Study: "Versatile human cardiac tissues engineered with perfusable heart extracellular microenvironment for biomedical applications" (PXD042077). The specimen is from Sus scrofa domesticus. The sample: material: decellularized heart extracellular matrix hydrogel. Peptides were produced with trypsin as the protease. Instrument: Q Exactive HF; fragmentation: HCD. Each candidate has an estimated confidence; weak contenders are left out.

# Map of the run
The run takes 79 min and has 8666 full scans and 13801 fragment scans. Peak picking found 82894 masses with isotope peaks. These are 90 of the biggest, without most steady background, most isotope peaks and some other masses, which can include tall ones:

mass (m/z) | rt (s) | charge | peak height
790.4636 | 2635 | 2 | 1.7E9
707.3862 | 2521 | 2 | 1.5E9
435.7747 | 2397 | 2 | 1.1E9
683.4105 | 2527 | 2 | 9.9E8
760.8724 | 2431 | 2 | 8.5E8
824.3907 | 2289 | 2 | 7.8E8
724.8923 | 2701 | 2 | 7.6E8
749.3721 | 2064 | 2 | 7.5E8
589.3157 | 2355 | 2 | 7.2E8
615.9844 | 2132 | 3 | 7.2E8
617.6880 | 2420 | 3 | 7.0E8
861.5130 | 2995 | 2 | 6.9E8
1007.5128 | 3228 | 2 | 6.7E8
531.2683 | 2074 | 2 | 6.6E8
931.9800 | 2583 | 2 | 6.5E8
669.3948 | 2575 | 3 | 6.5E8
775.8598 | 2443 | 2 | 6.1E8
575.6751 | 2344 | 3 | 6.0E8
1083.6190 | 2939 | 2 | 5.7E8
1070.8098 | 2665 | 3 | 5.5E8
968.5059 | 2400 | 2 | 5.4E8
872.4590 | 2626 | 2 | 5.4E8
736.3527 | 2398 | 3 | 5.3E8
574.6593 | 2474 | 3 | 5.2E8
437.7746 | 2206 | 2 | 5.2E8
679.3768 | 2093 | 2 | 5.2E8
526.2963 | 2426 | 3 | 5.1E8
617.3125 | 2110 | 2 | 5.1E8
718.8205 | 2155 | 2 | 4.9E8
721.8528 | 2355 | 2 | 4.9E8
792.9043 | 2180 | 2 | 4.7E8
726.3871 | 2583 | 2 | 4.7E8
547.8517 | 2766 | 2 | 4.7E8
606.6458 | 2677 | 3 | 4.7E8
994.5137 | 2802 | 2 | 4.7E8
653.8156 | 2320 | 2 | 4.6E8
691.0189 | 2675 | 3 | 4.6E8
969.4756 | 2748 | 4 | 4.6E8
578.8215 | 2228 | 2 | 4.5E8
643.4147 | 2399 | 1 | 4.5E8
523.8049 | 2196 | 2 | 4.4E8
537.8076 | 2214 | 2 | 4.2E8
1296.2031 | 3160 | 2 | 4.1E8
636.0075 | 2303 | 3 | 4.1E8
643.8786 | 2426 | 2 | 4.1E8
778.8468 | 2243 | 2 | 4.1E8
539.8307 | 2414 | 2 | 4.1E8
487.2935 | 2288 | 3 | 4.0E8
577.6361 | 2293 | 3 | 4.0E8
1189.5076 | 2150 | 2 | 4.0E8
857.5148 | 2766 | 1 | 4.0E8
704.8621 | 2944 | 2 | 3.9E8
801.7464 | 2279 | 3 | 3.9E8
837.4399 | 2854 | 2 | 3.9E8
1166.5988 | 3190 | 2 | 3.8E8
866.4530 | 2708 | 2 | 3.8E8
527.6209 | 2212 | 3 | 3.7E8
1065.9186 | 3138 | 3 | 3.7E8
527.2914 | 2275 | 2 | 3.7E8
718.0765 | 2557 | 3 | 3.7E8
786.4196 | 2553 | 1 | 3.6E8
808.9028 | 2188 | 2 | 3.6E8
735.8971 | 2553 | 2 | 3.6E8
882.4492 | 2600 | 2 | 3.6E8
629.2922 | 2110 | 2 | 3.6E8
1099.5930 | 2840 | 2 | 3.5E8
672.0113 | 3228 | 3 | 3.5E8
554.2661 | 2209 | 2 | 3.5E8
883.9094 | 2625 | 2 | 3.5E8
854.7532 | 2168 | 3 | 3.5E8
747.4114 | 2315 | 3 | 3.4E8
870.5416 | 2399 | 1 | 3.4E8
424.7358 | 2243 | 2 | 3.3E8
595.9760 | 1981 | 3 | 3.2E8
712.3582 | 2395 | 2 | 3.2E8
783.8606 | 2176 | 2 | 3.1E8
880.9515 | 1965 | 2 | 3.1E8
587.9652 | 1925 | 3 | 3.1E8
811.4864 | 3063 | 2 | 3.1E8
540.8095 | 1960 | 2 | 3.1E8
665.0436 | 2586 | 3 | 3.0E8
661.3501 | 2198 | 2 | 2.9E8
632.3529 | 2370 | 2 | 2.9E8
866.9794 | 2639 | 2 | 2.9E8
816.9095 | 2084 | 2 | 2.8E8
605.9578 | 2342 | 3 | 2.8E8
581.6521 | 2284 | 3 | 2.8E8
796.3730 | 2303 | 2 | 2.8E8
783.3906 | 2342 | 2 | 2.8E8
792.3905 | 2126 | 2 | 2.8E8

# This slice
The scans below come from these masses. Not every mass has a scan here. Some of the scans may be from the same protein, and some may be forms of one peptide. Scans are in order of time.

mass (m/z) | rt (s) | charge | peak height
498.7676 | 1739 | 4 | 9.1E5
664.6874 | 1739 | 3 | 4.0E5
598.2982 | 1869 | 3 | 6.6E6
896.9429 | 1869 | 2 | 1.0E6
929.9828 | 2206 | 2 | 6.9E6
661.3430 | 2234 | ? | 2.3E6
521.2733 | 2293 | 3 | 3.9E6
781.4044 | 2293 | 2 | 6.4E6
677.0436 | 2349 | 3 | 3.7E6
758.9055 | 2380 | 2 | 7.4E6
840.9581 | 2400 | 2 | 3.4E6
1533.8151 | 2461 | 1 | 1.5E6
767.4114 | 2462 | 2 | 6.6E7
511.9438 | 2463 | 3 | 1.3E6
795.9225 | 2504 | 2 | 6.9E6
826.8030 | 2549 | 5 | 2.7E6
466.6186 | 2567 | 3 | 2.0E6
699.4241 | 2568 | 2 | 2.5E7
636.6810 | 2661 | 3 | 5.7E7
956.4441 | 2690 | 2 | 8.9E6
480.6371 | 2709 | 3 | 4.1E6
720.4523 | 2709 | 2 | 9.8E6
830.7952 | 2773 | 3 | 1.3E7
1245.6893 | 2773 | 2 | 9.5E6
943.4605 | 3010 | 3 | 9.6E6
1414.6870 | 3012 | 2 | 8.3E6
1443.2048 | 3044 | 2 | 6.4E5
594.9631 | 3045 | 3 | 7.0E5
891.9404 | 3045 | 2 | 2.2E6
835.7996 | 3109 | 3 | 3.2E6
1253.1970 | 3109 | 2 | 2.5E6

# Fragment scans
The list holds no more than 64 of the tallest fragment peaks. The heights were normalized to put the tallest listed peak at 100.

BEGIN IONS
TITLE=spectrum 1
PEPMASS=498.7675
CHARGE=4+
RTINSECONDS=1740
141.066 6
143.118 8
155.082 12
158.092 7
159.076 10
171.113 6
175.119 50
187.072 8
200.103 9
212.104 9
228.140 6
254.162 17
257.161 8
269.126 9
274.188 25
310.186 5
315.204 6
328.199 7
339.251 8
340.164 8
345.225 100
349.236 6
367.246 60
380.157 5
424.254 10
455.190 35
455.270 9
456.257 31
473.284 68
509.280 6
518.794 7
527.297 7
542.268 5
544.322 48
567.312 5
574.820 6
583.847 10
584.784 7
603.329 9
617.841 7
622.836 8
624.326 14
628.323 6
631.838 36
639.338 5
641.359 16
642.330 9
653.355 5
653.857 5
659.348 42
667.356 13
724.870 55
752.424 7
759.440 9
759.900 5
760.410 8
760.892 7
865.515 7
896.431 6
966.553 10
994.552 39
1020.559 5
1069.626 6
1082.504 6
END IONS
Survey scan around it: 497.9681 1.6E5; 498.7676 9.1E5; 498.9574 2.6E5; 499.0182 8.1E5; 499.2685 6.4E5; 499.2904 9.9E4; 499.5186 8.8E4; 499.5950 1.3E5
Explained peaks:
143.118,int(AV-CO)
155.082,int(PG)
158.092,y1-NH3
159.076,int(AD-CO)
171.113,int(AV)
175.119,y1
187.072,int(AD)
200.103,int(AQ)
212.104,int(PGG)
254.162,b2
257.161,y2-NH3
269.126,int(PGGG)
274.188,y2
328.199,y3-NH3
339.251,a3
340.164,int(PGGGA)
345.225,y3
349.236,b3-H2O
367.246,b3
424.254,b7-H2O²⁺
455.190,int(PGGGAD)
455.270,y4-H2O
456.257,y4-NH3
473.284,y4
527.297,y5-NH3
544.322,y5
574.820,b10²⁺
603.329,b11²⁺
622.836,b12-H2O²⁺
624.326,b5
631.838,b12²⁺
659.348,y6
667.356,b13²⁺
724.870,b14²⁺
752.424,b6
865.515,b7
966.553,a8
994.552,b8
Match: RPIPC(cam)KLEPGGGADAQAVR - high
Protein: Filamin-C isoform b (A0A480U5F8)

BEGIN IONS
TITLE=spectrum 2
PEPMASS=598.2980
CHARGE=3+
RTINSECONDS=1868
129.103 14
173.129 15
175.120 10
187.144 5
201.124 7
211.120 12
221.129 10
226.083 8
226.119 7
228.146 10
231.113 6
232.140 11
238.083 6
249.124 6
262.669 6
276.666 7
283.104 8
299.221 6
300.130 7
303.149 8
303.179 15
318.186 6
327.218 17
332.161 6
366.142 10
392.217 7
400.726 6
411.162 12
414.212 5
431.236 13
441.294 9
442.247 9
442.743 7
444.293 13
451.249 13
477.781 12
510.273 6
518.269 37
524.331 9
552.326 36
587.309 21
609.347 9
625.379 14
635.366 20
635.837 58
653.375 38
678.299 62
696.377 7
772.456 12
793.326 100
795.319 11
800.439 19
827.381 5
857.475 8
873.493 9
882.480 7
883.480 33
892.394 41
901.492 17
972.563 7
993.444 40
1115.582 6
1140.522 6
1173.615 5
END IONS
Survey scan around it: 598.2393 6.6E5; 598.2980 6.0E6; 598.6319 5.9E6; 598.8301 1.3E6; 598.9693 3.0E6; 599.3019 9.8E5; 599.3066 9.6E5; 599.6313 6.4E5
Explained peaks:
173.129,int(TV-CO)
175.120,y1
201.124,int(TV)
211.120,b2-NH3
221.129,int(TF-CO)
226.119,int(PQ)
228.146,b2
231.113,int(TF-H2O)
232.140,y2
249.124,int(TF)
276.666,b5²⁺
299.221,a3
303.179,y3
318.186,b6-H2O²⁺
327.218,b3
392.217,b7-NH3²⁺
400.726,b7²⁺
414.212,y4-NH3
431.236,y4
442.247,b8-H2O²⁺
451.249,b8²⁺
518.269,y5
524.331,a5
552.326,b5
625.379,a6
635.366,b6-H2O
653.375,b6
678.299,y6
793.326,y7
800.439,b7
873.493,a8
883.480,b8-H2O
892.394,y8
901.492,b8
993.444,y9
1115.582,b10
1140.522,y10
Match: ARVPQTFTVDC(cam)SQAGR - high
Protein: Filamin-C isoform b (A0A480U5F8)

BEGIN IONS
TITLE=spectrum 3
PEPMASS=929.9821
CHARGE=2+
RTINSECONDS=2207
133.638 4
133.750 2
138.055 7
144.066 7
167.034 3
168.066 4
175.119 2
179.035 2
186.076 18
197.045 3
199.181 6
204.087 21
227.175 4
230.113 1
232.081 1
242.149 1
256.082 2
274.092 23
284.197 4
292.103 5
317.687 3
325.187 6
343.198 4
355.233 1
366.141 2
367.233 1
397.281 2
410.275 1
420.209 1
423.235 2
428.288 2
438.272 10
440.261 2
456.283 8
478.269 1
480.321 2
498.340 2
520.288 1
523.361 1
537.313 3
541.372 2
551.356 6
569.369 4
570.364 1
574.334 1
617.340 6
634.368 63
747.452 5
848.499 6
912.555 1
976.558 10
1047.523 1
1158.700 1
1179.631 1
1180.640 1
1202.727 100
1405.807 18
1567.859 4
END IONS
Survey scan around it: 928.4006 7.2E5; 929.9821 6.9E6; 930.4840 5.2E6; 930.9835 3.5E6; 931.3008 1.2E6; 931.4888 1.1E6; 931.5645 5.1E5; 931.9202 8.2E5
Explained peaks:
138.055,HexNAc fragment oxonium
144.066,HexNAc fragment oxonium
168.066,HexNAc-2H2O oxonium
175.119,y1
186.076,HexNAc-H2O oxonium
199.181,a2
204.087,HexNAc oxonium
227.175,b2
230.113,int(GAT)
242.149,int(IGA)
274.092,NeuAc-H2O oxonium
284.197,b3
292.103,NeuAc oxonium
317.687,y6²⁺
343.198,int(IGAT)
355.233,b4
366.141,HexHexNAc oxonium
423.235,y4-NH3
428.288,a5
438.272,b5-H2O
440.261,y4
456.283,b5
520.288,y5-NH3
537.313,y5
541.372,a6
551.356,b6-H2O
569.369,b6
617.340,y6-NH3
634.368,y6
747.452,y7
848.499,y8
976.558,y10
1202.727,Y0
1405.807,Y1
Match: IIGAT(O-HexNAc1Hex1NeuAc1)IPPPPAR - fairly high
Protein: Inter-alpha-trypsin inhibitor heavy chain H4 isoform 1 (A0A480IL91)

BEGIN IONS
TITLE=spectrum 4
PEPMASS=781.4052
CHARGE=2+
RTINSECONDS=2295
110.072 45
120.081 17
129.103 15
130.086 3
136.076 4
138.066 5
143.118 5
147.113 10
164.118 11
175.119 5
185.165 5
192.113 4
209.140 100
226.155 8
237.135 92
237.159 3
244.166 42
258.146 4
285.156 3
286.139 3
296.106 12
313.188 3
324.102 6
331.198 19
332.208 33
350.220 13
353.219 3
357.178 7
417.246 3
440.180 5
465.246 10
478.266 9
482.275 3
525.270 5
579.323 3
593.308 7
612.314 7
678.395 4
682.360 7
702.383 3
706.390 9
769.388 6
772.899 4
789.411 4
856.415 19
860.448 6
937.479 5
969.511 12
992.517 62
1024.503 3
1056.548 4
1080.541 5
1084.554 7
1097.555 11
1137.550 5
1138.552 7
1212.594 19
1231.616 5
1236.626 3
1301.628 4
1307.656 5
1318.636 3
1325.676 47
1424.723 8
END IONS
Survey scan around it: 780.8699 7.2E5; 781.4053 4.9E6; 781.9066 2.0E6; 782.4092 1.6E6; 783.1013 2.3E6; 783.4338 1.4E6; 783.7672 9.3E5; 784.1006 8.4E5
Explained peaks:
110.072,immonium H
120.081,immonium F
129.103,y1-H2O
130.086,y1-NH3
147.113,y1
209.140,a2
226.155,y2-H2O
237.135,b2
244.166,y2
313.188,y3-H2O
331.198,y3
332.208,b3-H2O
350.220,b3
357.178,int(IDQ)
465.246,b4
478.266,y4
593.308,b5
678.395,a6
682.360,y6
706.390,b6
769.388,y7
772.899,precursor-NH3²⁺
856.415,y8
937.479,b9
969.511,y9
1056.548,a10
1080.541,y10-NH3
1084.554,b10
1097.555,y10
1212.594,y11
1231.616,b11
1301.628,b12-NH3
1307.656,y12-H2O
1318.636,b12
1325.676,y12
Match: HVIDQLSSGFFSPK - high
Protein: a variant or close relative of Alpha-1,4 glucan phosphorylase (A0A8D2C2H4)

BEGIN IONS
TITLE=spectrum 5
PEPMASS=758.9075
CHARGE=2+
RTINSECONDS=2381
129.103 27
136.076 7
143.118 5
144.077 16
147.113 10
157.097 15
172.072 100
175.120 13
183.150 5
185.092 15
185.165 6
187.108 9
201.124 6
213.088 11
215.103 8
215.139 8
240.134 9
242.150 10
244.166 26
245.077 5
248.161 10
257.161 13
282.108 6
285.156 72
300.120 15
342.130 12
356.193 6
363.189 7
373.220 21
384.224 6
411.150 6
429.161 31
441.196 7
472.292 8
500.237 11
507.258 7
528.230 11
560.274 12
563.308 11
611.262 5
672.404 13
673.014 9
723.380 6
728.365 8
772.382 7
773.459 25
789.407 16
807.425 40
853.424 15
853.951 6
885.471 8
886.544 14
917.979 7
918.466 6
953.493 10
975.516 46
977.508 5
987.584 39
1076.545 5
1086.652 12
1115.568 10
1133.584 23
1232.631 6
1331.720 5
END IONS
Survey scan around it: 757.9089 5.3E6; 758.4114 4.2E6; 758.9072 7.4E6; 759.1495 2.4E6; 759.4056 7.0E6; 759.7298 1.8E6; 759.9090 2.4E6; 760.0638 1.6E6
Explained peaks:
129.103,y1-H2O
144.077,a2
147.113,y1
157.097,int(VG)
172.072,b2
201.124,int(SI)
248.161,y2
257.161,a3
285.156,b3
363.189,y3
384.224,b4
560.274,int(PFSID)
563.308,y5
975.516,y9
1115.568,y11-H2O
1133.584,y11
Match: (cam)-GGLVGTPAPFSIDTK - medium
Protein: Filamin-C isoform b (A0A480U5F8), if the peptide is right

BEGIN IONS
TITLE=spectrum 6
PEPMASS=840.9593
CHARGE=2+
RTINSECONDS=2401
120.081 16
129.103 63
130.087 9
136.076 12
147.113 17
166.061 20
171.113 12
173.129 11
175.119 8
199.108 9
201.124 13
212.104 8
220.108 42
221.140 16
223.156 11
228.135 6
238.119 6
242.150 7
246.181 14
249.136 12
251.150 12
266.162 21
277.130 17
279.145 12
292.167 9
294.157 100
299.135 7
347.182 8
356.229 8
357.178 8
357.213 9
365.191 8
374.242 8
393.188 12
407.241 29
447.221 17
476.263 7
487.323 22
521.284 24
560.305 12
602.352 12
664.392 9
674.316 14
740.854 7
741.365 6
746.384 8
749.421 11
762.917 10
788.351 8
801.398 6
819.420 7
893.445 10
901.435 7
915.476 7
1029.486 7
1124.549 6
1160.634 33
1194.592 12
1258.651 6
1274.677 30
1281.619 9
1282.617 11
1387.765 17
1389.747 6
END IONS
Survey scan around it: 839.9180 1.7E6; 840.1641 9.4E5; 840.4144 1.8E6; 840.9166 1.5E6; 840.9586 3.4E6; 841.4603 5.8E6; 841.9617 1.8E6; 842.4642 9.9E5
Explained peaks:
120.081,immonium F
129.103,a1
130.087,y1-NH3
147.113,y1
173.129,int(SL-CO)
201.124,int(SL)
212.104,int(NP)
223.156,int(HI-CO)
228.135,int(IN)
242.150,int(IQ)
246.181,y2
251.150,int(HI)
266.162,a2
294.157,b2
299.135,int(PNS)
356.229,y3-H2O
357.178,int(DIQ)
357.213,y3-NH3
365.191,int(HIN)
374.242,y3
407.241,b3
487.323,y4
521.284,b4
602.352,y5
674.316,int(PNSLFD)
749.421,y6
762.917,y13²⁺
801.398,b7-H2O
819.420,b7
915.476,b8-NH3
1160.634,y10
1194.592,b10
1274.677,y11
1387.765,y12
Match: (cam)-VHINPNSLFDIQVK - medium; alternatively VH(cam)INPNSLFDIQVK - very low
The site of the modification is ambiguous.
Protein: Alpha-1,4 glucan phosphorylase (A0A8D2C2H4)

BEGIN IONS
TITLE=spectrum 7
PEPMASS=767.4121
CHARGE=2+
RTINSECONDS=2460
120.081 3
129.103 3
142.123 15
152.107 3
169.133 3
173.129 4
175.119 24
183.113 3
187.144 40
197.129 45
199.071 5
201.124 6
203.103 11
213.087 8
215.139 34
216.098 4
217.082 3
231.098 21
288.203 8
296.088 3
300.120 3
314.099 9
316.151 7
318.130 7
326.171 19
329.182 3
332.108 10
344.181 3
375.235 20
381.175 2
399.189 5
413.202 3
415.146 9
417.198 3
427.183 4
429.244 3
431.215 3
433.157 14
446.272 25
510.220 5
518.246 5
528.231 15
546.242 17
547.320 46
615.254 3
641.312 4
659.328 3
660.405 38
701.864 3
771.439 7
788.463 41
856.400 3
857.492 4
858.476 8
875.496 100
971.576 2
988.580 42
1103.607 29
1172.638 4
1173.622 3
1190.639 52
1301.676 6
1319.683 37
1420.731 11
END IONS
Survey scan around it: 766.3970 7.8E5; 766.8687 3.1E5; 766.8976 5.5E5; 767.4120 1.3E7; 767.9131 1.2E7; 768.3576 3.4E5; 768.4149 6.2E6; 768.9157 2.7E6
Explained peaks:
173.129,int(LS-CO)
175.119,y1
183.113,int(LS-H2O)
187.144,a2
197.129,b2-H2O
199.071,int(ES-H2O)
201.124,int(LS)
203.103,int(TE-CO)
213.087,int(TE-H2O)
215.139,b2
216.098,int(SQ)
217.082,int(ES)
231.098,int(TE)
288.203,y2
300.120,int(TES-H2O)
314.099,int(ESD-H2O)
316.151,int(SDL)
318.130,int(TES)
326.171,b3-H2O
329.182,int(LSQ)
332.108,int(ESD)
344.181,b3
375.235,y3
413.202,b4-H2O
429.244,y4-NH3
431.215,b4
433.157,int(TESD)
446.272,y4
518.246,a5
528.231,b5-H2O
546.242,b5
547.320,y5
641.312,b6-H2O
659.328,b6
660.405,y6
701.864,y13-H2O²⁺
771.439,y7-NH3
788.463,y7
856.400,b8-H2O
857.492,y8-H2O
858.476,y8-NH3
875.496,y8
988.580,y9
1103.607,y10
1172.638,y11-H2O
1173.622,y11-NH3
1190.639,y11
1301.676,y12-H2O
1319.683,y12
1420.731,y13
Match: ITESDLSQLTASIR - high
Protein: Filamin-C isoform b (A0A480U5F8)

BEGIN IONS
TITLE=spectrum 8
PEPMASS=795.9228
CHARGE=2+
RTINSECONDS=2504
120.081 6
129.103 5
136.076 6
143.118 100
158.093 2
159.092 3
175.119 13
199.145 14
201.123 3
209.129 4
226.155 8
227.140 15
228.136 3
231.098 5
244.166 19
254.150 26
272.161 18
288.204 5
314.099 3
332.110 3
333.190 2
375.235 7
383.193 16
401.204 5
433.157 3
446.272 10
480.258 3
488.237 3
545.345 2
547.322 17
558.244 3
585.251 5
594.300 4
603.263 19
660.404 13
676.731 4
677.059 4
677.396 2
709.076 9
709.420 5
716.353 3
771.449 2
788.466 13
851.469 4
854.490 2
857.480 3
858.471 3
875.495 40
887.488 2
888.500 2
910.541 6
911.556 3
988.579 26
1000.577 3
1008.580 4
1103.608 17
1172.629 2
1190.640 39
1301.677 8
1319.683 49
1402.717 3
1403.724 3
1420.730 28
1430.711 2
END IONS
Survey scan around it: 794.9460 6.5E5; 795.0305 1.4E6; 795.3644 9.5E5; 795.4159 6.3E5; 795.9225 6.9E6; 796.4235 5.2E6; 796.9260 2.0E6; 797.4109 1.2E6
Relative to scan 7, the neutral mass is about 57.02 Da heavier. The peaks in common include that scan's y6, y7, y8, y9, y10, y11, y12 and y13. Moved by the same mass: scan 7's b2 to 272.161, b3 to 401.204, b4 to 488.237, b5 to 603.263, b6 to 716.353.
Explained peaks:
143.118,a1
158.093,y1-NH3
175.119,y1
201.123,int(LS)
231.098,int(TE)
244.166,a2
254.150,b2-H2O
272.161,b2
288.204,y2
314.099,int(ESD-H2O)
332.110,int(ESD)
375.235,y3
383.193,b3-H2O
401.204,b3
433.157,int(TESD)
446.272,y4
488.237,b4
547.322,y5
585.251,b5-H2O
603.263,b5
660.404,y6
716.353,b6
788.466,y7
857.480,y8-H2O
858.471,y8-NH3
875.495,y8
988.579,y9
1103.608,y10
1172.629,y11-H2O
1190.640,y11
1301.677,y12-H2O
1319.683,y12
1402.717,y13-H2O
1403.724,y13-H2O+i
1420.730,y13
Match: (cam)-ITESDLSQLTASIR - medium
Protein: Filamin-C isoform b (A0A480U5F8), if the peptide is right

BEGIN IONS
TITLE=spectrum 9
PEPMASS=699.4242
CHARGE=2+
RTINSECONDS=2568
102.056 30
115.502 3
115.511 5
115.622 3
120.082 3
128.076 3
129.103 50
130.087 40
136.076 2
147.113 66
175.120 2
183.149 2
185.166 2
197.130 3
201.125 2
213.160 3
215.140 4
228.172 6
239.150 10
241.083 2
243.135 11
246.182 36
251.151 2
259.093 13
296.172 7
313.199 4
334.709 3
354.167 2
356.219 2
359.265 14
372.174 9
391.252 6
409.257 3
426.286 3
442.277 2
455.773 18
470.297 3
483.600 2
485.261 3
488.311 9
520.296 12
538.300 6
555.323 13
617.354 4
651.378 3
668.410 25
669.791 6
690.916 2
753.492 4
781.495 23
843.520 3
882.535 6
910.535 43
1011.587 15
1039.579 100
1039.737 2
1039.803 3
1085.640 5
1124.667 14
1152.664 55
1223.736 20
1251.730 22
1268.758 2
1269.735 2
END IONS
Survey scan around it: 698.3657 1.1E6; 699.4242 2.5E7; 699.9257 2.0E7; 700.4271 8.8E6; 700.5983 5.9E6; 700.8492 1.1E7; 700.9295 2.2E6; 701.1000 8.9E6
Explained peaks:
102.056,immonium E
129.103,y1-H2O
130.087,y1-NH3
147.113,y1
185.166,int(LV-CO)
213.160,int(LV)
215.140,int(EL-CO)
228.172,y2-H2O
241.083,int(EE-H2O)
243.135,int(EL)
246.182,y2
259.093,int(EE)
359.265,y3
391.252,b7²⁺
455.773,b8²⁺
470.297,y4-H2O
488.311,y4
520.296,b9²⁺
617.354,y5
690.916,precursor-NH3²⁺
781.495,b7
910.535,b8
1011.587,a9
1039.579,b9
1124.667,a10
1152.664,b10
1223.736,a11
1251.730,b11
Match: TKPTKPKEELVK - fairly high
Protein: Uncharacterized protein (A0A8D1KG21)

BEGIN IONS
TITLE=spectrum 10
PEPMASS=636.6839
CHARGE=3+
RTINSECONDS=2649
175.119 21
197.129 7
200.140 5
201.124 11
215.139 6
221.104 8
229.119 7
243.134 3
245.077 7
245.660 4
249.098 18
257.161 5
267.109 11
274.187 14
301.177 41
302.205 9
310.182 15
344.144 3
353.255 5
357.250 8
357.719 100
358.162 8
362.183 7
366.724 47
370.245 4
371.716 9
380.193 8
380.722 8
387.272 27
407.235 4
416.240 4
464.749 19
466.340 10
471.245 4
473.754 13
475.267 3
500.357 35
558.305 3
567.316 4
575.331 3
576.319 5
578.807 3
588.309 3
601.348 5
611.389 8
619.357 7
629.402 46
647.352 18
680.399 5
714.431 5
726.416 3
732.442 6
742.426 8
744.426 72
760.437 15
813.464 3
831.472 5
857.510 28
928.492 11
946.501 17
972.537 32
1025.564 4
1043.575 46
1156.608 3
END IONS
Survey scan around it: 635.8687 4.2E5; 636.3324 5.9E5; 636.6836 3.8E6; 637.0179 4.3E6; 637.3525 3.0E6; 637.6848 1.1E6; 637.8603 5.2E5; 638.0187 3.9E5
Explained peaks: no ion series assigned
Match: no peptide assigned

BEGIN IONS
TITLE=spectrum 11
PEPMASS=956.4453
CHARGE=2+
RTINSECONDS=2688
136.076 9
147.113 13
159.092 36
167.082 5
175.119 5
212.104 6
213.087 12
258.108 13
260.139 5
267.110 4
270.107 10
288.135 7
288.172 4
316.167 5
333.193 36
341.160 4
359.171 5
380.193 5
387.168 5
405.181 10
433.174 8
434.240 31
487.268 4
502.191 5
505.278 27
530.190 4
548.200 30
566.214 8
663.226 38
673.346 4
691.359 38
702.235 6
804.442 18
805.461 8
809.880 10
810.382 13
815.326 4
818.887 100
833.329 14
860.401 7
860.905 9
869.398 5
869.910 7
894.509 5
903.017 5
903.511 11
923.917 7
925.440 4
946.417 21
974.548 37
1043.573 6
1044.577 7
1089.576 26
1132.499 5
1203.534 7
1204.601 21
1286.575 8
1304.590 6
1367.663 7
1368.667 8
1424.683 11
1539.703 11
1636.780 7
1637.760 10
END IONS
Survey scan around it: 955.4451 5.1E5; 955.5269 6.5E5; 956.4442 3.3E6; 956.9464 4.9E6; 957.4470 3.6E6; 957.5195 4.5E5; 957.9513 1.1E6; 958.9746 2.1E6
Explained peaks: no ion series assigned
Match: no peptide assigned

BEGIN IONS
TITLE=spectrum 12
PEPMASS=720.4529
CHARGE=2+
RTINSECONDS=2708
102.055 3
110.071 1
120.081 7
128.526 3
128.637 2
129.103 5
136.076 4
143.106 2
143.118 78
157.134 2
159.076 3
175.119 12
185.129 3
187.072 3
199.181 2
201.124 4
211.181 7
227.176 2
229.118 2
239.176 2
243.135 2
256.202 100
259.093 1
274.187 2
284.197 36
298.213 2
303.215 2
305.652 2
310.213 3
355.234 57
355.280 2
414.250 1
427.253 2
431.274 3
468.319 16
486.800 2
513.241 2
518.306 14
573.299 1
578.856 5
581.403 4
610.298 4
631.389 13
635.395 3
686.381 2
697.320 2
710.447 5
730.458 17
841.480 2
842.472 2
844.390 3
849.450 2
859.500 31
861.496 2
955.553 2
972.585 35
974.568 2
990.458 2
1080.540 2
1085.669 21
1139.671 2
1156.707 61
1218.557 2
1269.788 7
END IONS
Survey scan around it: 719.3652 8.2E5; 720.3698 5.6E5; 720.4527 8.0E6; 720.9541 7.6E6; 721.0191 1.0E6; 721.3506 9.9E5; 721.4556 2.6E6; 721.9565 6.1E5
Explained peaks:
102.055,immonium E
143.118,a1
157.134,int(IA-CO)
175.119,y1
185.129,int(IA)
199.181,int(LL-CO)
201.124,int(LS)
227.176,int(LL)
229.118,int(EV)
243.135,int(LE)
256.202,a2
284.197,b2
298.213,int(IAL)
303.215,y2
355.234,b3
414.250,y3-NH3
427.253,int(ALLE)
431.274,y3
468.319,b4
486.800,y8²⁺
518.306,y4
578.856,y10²⁺
581.403,b5
631.389,y5
635.395,y11²⁺
710.447,b6
730.458,y6
842.472,y7-NH3
859.500,y7
955.553,y8-NH3
972.585,y8
1085.669,y9
1139.671,y10-NH3
1156.707,y10
1269.788,y11
Match: (cam)-LIALLEVLSQKR - fairly high
Protein: Filamin-C isoform b (A0A480U5F8)

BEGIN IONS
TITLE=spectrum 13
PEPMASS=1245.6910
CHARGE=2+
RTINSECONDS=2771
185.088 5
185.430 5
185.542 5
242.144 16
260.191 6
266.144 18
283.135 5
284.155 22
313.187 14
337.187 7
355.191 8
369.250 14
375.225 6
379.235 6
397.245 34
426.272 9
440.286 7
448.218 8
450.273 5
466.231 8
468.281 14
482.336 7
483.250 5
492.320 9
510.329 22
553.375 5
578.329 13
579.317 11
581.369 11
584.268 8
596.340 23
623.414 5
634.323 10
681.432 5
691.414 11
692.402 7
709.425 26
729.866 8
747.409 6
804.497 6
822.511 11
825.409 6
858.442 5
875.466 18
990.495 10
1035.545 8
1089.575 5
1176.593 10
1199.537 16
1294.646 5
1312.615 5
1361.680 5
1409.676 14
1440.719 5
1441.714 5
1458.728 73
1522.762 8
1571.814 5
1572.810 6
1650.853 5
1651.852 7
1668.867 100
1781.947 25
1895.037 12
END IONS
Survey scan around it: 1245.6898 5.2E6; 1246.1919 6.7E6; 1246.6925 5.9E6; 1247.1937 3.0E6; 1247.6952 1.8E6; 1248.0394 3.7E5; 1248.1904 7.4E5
Explained peaks:
313.187,b3
375.225,y3
397.245,int(PSVI)
510.329,int(PSVIL)
578.329,b6-H2O
579.317,b6-NH3
584.268,int(PGQSVD)
596.340,b6
634.323,y5
681.432,a7
691.414,b7-H2O
692.402,b7-NH3
709.425,b7
729.866,y13²⁺
747.409,y6
804.497,b8-H2O
822.511,b8
858.442,y7-NH3
875.466,y7
990.495,y8
1176.593,y10
1361.680,y12
1440.719,y13-H2O
1441.714,y13-NH3
1458.728,y13
1571.814,y14
1572.810,y14+i
1650.853,y15-H2O
1651.852,y15-NH3
1668.867,y15
1781.947,y16
1895.037,y17
Match: IQAPSVILPLPGQSVDQLC(cam)VDLK - high
Protein: Inter-alpha-trypsin inhibitor heavy chain H4 isoform 1 (A0A480IL91)

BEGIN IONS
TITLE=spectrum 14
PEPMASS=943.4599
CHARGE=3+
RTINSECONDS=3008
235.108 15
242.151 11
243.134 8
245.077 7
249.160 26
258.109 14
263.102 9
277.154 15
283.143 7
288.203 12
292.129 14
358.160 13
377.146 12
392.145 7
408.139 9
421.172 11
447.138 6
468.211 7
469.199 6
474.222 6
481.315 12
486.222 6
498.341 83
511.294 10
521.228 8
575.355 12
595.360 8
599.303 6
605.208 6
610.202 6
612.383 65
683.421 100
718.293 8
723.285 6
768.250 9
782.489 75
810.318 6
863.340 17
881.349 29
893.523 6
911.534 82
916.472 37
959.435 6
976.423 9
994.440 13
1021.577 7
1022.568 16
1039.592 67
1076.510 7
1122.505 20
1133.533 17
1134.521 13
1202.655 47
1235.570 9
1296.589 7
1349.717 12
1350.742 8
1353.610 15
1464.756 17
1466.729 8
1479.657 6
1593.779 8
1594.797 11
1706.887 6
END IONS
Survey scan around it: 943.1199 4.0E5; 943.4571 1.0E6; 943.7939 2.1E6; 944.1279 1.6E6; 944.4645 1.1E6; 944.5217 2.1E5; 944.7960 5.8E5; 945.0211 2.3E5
Explained peaks:
235.108,int(DF-CO)
242.151,int(LQ)
243.134,int(LE)
245.077,int(ED)
249.160,a2
258.109,int(QE)
263.102,int(DF)
277.154,b2
288.203,y2
292.129,int(YQ)
358.160,int(LED)
392.145,int(EDF)
408.139,int(YED)
421.172,int(YQE)
447.138,int(EDSD)
481.315,y4-NH3
486.222,int(QLED)
498.341,y4
511.294,y9-H2O²⁺
521.228,b4
595.360,y5-NH3
612.383,y5
683.421,y6
723.285,b6
782.489,y7
810.318,b7
863.340,b8-H2O
881.349,b8
893.523,y8-H2O
911.534,y8
976.423,b9-H2O
994.440,b9
1021.577,y9-H2O
1022.568,y9-NH3
1039.592,y9
1122.505,b10
1202.655,y10
1235.570,b11
1349.717,y11
1464.756,y12
1479.657,b13
1593.779,y13
1594.797,y13+i
1706.887,y14
Match: IYEDSDSALQLEDFYQEVANPLLR - high
Protein: Inter-alpha-trypsin inhibitor heavy chain H4 isoform 1 (A0A480IL91)

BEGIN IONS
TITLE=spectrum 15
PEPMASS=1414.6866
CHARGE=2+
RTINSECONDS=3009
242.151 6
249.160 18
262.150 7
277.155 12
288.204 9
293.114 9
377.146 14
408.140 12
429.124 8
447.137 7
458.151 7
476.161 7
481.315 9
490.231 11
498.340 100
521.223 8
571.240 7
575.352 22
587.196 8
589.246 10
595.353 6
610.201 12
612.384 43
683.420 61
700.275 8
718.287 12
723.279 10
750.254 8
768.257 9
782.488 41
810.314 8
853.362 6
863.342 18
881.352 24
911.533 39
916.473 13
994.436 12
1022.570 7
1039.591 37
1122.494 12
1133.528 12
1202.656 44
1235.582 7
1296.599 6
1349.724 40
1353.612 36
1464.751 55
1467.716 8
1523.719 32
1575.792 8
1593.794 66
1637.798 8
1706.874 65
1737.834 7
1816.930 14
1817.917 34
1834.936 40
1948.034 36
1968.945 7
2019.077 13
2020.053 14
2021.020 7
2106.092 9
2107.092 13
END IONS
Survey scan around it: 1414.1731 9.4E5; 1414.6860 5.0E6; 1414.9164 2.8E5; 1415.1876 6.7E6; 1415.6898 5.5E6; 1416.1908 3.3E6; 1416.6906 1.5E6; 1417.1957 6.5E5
Same neutral mass as scan 14, in a different charge state and at about the same time. Shared peaks include scan 14's y7, y8, y9, y10, y11, y12, y13 and y14.
Explained peaks:
242.151,int(LQ)
249.160,a2
277.155,b2
288.204,y2
293.114,int(YE)
408.140,int(YED)
447.137,int(EDSD)
481.315,y4-NH3
498.340,y4
521.223,b4
595.353,y5-NH3
612.384,y5
683.420,y6
723.279,b6
782.488,y7
810.314,b7
853.362,a8
863.342,b8-H2O
881.352,b8
911.533,y8
994.436,b9
1022.570,y9-NH3
1039.591,y9
1122.494,b10
1202.656,y10
1235.582,b11
1349.724,y11
1464.751,y12
1575.792,y13-H2O
1593.794,y13
1706.874,y14
1816.930,y15-H2O
1817.917,y15-NH3
1834.936,y15
1948.034,y16
2106.092,y18
2107.092,y18+i
Match: IYEDSDSALQLEDFYQEVANPLLR - high
Protein: Inter-alpha-trypsin inhibitor heavy chain H4 isoform 1 (A0A480IL91)

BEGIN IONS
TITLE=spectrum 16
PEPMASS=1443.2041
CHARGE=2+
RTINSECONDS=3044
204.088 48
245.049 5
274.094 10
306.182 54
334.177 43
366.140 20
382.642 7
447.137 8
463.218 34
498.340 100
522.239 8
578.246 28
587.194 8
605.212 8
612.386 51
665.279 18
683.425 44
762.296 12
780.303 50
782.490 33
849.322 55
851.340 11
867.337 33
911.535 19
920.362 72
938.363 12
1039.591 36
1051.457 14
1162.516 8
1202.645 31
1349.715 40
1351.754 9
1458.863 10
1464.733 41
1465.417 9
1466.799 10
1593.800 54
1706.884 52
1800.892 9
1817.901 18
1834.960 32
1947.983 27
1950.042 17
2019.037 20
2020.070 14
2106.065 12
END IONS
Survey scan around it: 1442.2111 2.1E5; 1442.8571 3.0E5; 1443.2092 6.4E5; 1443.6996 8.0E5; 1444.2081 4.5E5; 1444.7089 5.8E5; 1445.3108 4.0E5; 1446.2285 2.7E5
Relative to scan 15, the neutral mass is about 57.03 Da heavier. The peaks in common include scan 15's y9, y10, y11, y12, y13, y14, y15 and y18. Shifted by that mass: that scan's b4 to 578.246, b6 to 780.303, b7 to 867.337, b9 to 1051.457.
Explained peaks:
306.182,a2
334.177,b2
447.137,int(EDSD)
463.218,b3
498.340,y4
578.246,b4
612.386,y5
665.279,b5
683.425,y6
762.296,b6-H2O
780.303,b6
782.490,y7
849.322,b7-H2O
867.337,b7
911.535,y8
920.362,b8-H2O
938.363,b8
1039.591,y9
1051.457,b9
1202.645,y10
1349.715,y11
1464.733,y12
1593.800,y13
1706.884,y14
1817.901,y15-NH3
1834.960,y15
1947.983,y16
2019.037,y17
2106.065,y18
Match: (cam)-IYEDSDSALQLEDFYQEVANPLLR - medium
Protein: Inter-alpha-trypsin inhibitor heavy chain H4 isoform 1 (A0A480IL91), if the peptide is right

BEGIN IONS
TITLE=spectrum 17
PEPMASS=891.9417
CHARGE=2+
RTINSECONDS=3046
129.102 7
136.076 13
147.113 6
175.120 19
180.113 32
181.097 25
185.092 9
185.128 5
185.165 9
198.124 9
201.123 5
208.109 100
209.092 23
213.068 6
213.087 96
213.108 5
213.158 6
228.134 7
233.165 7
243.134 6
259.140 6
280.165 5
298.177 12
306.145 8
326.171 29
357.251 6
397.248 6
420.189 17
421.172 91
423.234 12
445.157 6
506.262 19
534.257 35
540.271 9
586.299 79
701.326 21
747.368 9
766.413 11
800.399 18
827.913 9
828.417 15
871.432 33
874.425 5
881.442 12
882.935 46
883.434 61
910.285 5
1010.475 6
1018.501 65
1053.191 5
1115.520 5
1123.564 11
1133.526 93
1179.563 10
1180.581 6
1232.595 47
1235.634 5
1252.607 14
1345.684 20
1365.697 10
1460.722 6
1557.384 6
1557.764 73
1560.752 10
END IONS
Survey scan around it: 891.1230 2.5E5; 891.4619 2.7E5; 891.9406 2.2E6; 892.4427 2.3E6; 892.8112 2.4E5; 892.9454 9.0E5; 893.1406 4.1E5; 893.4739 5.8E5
Explained peaks:
136.076,immonium Y
175.120,y1
185.092,int(PD-CO)
198.124,a2
208.109,b2-H2O
209.092,b2-NH3
213.087,int(PD)
259.140,y2-NH3
306.145,b3-NH3
326.171,int(PDL)
420.189,b4-H2O
421.172,b4-NH3
423.234,y3
534.257,b5-NH3
540.271,int(PDLVD)
586.299,y4
701.326,y5
747.368,b7-H2O
800.399,y6
827.913,y14²⁺
828.417,y14²⁺+i
871.432,y7
882.935,precursor-H2O²⁺
883.434,precursor-NH3²⁺
1018.501,y8
1115.520,y9-H2O
1133.526,y9
1179.563,b11-H2O
1232.595,y10
1345.684,y11
1460.722,y12
1557.764,y13
Match: QPPDLVDFAVDYFTR - high
Protein: cAMP-dependent protein kinase type II-alpha regulatory subunit (PRKAR2A, C1PIG4)
Likely interfering peptide: VISTVTNNIQQIIEIEDTFETLR, charge 3, m/z 892.81; its peaks: y6 766.413, y7 881.442, y8 1010.475, y9 1123.564, y10 1252.607, y11 1365.697

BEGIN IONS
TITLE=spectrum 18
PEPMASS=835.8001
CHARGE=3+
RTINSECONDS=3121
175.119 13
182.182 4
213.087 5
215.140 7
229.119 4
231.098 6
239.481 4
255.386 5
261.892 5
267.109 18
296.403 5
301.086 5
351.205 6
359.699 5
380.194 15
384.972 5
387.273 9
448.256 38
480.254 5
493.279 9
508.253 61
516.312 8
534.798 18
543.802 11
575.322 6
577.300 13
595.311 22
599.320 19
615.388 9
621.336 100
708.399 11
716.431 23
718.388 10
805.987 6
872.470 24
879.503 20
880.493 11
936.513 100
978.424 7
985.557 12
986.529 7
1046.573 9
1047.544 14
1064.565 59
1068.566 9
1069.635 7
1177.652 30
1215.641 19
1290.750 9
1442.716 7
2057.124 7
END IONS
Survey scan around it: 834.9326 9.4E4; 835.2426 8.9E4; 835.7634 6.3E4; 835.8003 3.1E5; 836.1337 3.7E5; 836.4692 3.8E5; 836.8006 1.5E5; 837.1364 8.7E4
Explained peaks:
175.119,y1
213.087,int(TE-H2O)
215.140,int(LT)
229.119,int(VE)
231.098,int(TE)
267.109,b2
359.699,b6²⁺
380.194,b3
387.273,y3
493.279,b9²⁺
508.253,b4
516.312,y4
534.798,b10-H2O²⁺
543.802,b10²⁺
595.311,int(PPGLTE)
599.320,b11-H2O²⁺
615.388,y5
621.336,b5
716.431,y6
718.388,b6
872.470,b8
879.503,y7
936.513,y8
985.557,b9
986.529,b18-H2O²⁺
1046.573,y9-H2O
1047.544,y9-NH3
1064.565,y9
1177.652,y10
1215.641,b11
1290.750,y11
Match: (ac)-SHIQIPPGLTELLQGYTVEVLR - high
Protein: cAMP-dependent protein kinase type II-alpha regulatory subunit (PRKAR2A, C1PIG4)

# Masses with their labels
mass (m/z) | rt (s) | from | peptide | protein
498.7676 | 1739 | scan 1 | RPIPC(cam)KLEPGGGADAQAVR | Filamin-C isoform b (A0A480U5F8)
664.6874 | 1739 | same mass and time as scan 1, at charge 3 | RPIPC(cam)KLEPGGGADAQAVR | Filamin-C isoform b (A0A480U5F8)
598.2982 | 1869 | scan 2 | ARVPQTFTVDC(cam)SQAGR | Filamin-C isoform b (A0A480U5F8)
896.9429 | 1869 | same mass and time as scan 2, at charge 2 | ARVPQTFTVDC(cam)SQAGR | Filamin-C isoform b (A0A480U5F8)
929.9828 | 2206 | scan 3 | IIGAT(O-HexNAc1Hex1NeuAc1)IPPPPAR | Inter-alpha-trypsin inhibitor heavy chain H4 isoform 1 (A0A480IL91)
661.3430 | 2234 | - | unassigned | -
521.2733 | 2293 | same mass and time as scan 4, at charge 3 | HVIDQLSSGFFSPK | a variant or close relative of Alpha-1,4 glucan phosphorylase (A0A8D2C2H4)
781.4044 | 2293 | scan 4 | HVIDQLSSGFFSPK | a variant or close relative of Alpha-1,4 glucan phosphorylase (A0A8D2C2H4)
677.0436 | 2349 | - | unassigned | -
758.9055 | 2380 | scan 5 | (cam)-GGLVGTPAPFSIDTK (uncertain) | Filamin-C isoform b (A0A480U5F8), if the peptide is right
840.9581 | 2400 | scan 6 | (cam)-VHINPNSLFDIQVK (site uncertain) | Alpha-1,4 glucan phosphorylase (A0A8D2C2H4)
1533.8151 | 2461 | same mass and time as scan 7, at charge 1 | ITESDLSQLTASIR | Filamin-C isoform b (A0A480U5F8)
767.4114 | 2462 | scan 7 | ITESDLSQLTASIR | Filamin-C isoform b (A0A480U5F8)
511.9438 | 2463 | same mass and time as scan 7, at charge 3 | ITESDLSQLTASIR | Filamin-C isoform b (A0A480U5F8)
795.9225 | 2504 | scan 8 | (cam)-ITESDLSQLTASIR (uncertain) | Filamin-C isoform b (A0A480U5F8), if the peptide is right
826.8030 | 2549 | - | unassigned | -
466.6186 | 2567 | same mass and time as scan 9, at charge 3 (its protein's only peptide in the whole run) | TKPTKPKEELVK | Uncharacterized protein (A0A8D1KG21) (rests on one peptide)
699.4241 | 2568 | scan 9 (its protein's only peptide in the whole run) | TKPTKPKEELVK | Uncharacterized protein (A0A8D1KG21) (rests on one peptide)
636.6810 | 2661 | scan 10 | unassigned | -
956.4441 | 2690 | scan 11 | unassigned | -
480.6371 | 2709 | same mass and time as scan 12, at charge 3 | (cam)-LIALLEVLSQKR | Filamin-C isoform b (A0A480U5F8)
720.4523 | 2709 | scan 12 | (cam)-LIALLEVLSQKR | Filamin-C isoform b (A0A480U5F8)
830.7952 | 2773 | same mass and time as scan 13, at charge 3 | IQAPSVILPLPGQSVDQLC(cam)VDLK | Inter-alpha-trypsin inhibitor heavy chain H4 isoform 1 (A0A480IL91)
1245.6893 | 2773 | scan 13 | IQAPSVILPLPGQSVDQLC(cam)VDLK | Inter-alpha-trypsin inhibitor heavy chain H4 isoform 1 (A0A480IL91)
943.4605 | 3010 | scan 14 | IYEDSDSALQLEDFYQEVANPLLR | Inter-alpha-trypsin inhibitor heavy chain H4 isoform 1 (A0A480IL91)
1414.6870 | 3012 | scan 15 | IYEDSDSALQLEDFYQEVANPLLR | Inter-alpha-trypsin inhibitor heavy chain H4 isoform 1 (A0A480IL91)
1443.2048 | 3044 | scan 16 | (cam)-IYEDSDSALQLEDFYQEVANPLLR (uncertain) | Inter-alpha-trypsin inhibitor heavy chain H4 isoform 1 (A0A480IL91), if the peptide is right
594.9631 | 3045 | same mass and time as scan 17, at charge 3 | QPPDLVDFAVDYFTR | PRKAR2A
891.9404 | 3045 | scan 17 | QPPDLVDFAVDYFTR | PRKAR2A
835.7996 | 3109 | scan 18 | (ac)-SHIQIPPGLTELLQGYTVEVLR | PRKAR2A
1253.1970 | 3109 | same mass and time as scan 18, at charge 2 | (ac)-SHIQIPPGLTELLQGYTVEVLR | PRKAR2A

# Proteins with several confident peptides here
- Scans 1, 2, 7 and 12: 4 peptides of Filamin-C isoform b (A0A480U5F8). These scans cover residues 71-82, 1010-1028, 1460-1475 and 1937-1950 of its 2693 residues. Scans 5 and 8 may belong here too.
- Scans 3, 13, 14 and 15: 3 peptides of Inter-alpha-trypsin inhibitor heavy chain H4 isoform 1 (A0A480IL91). These scans cover residues 440-463 and 712-746 of its 925 residues. Scan 16 may belong here too.
- Scans 4 and 6: 2 peptides of Alpha-1,4 glucan phosphorylase (A0A8D2C2H4) or of its close relatives.
- Scans 17 and 18: 2 peptides of cAMP-dependent protein kinase type II-alpha regulatory subunit (PRKAR2A, C1PIG4). These scans cover residues 2-23 and 25-39 of its 401 residues.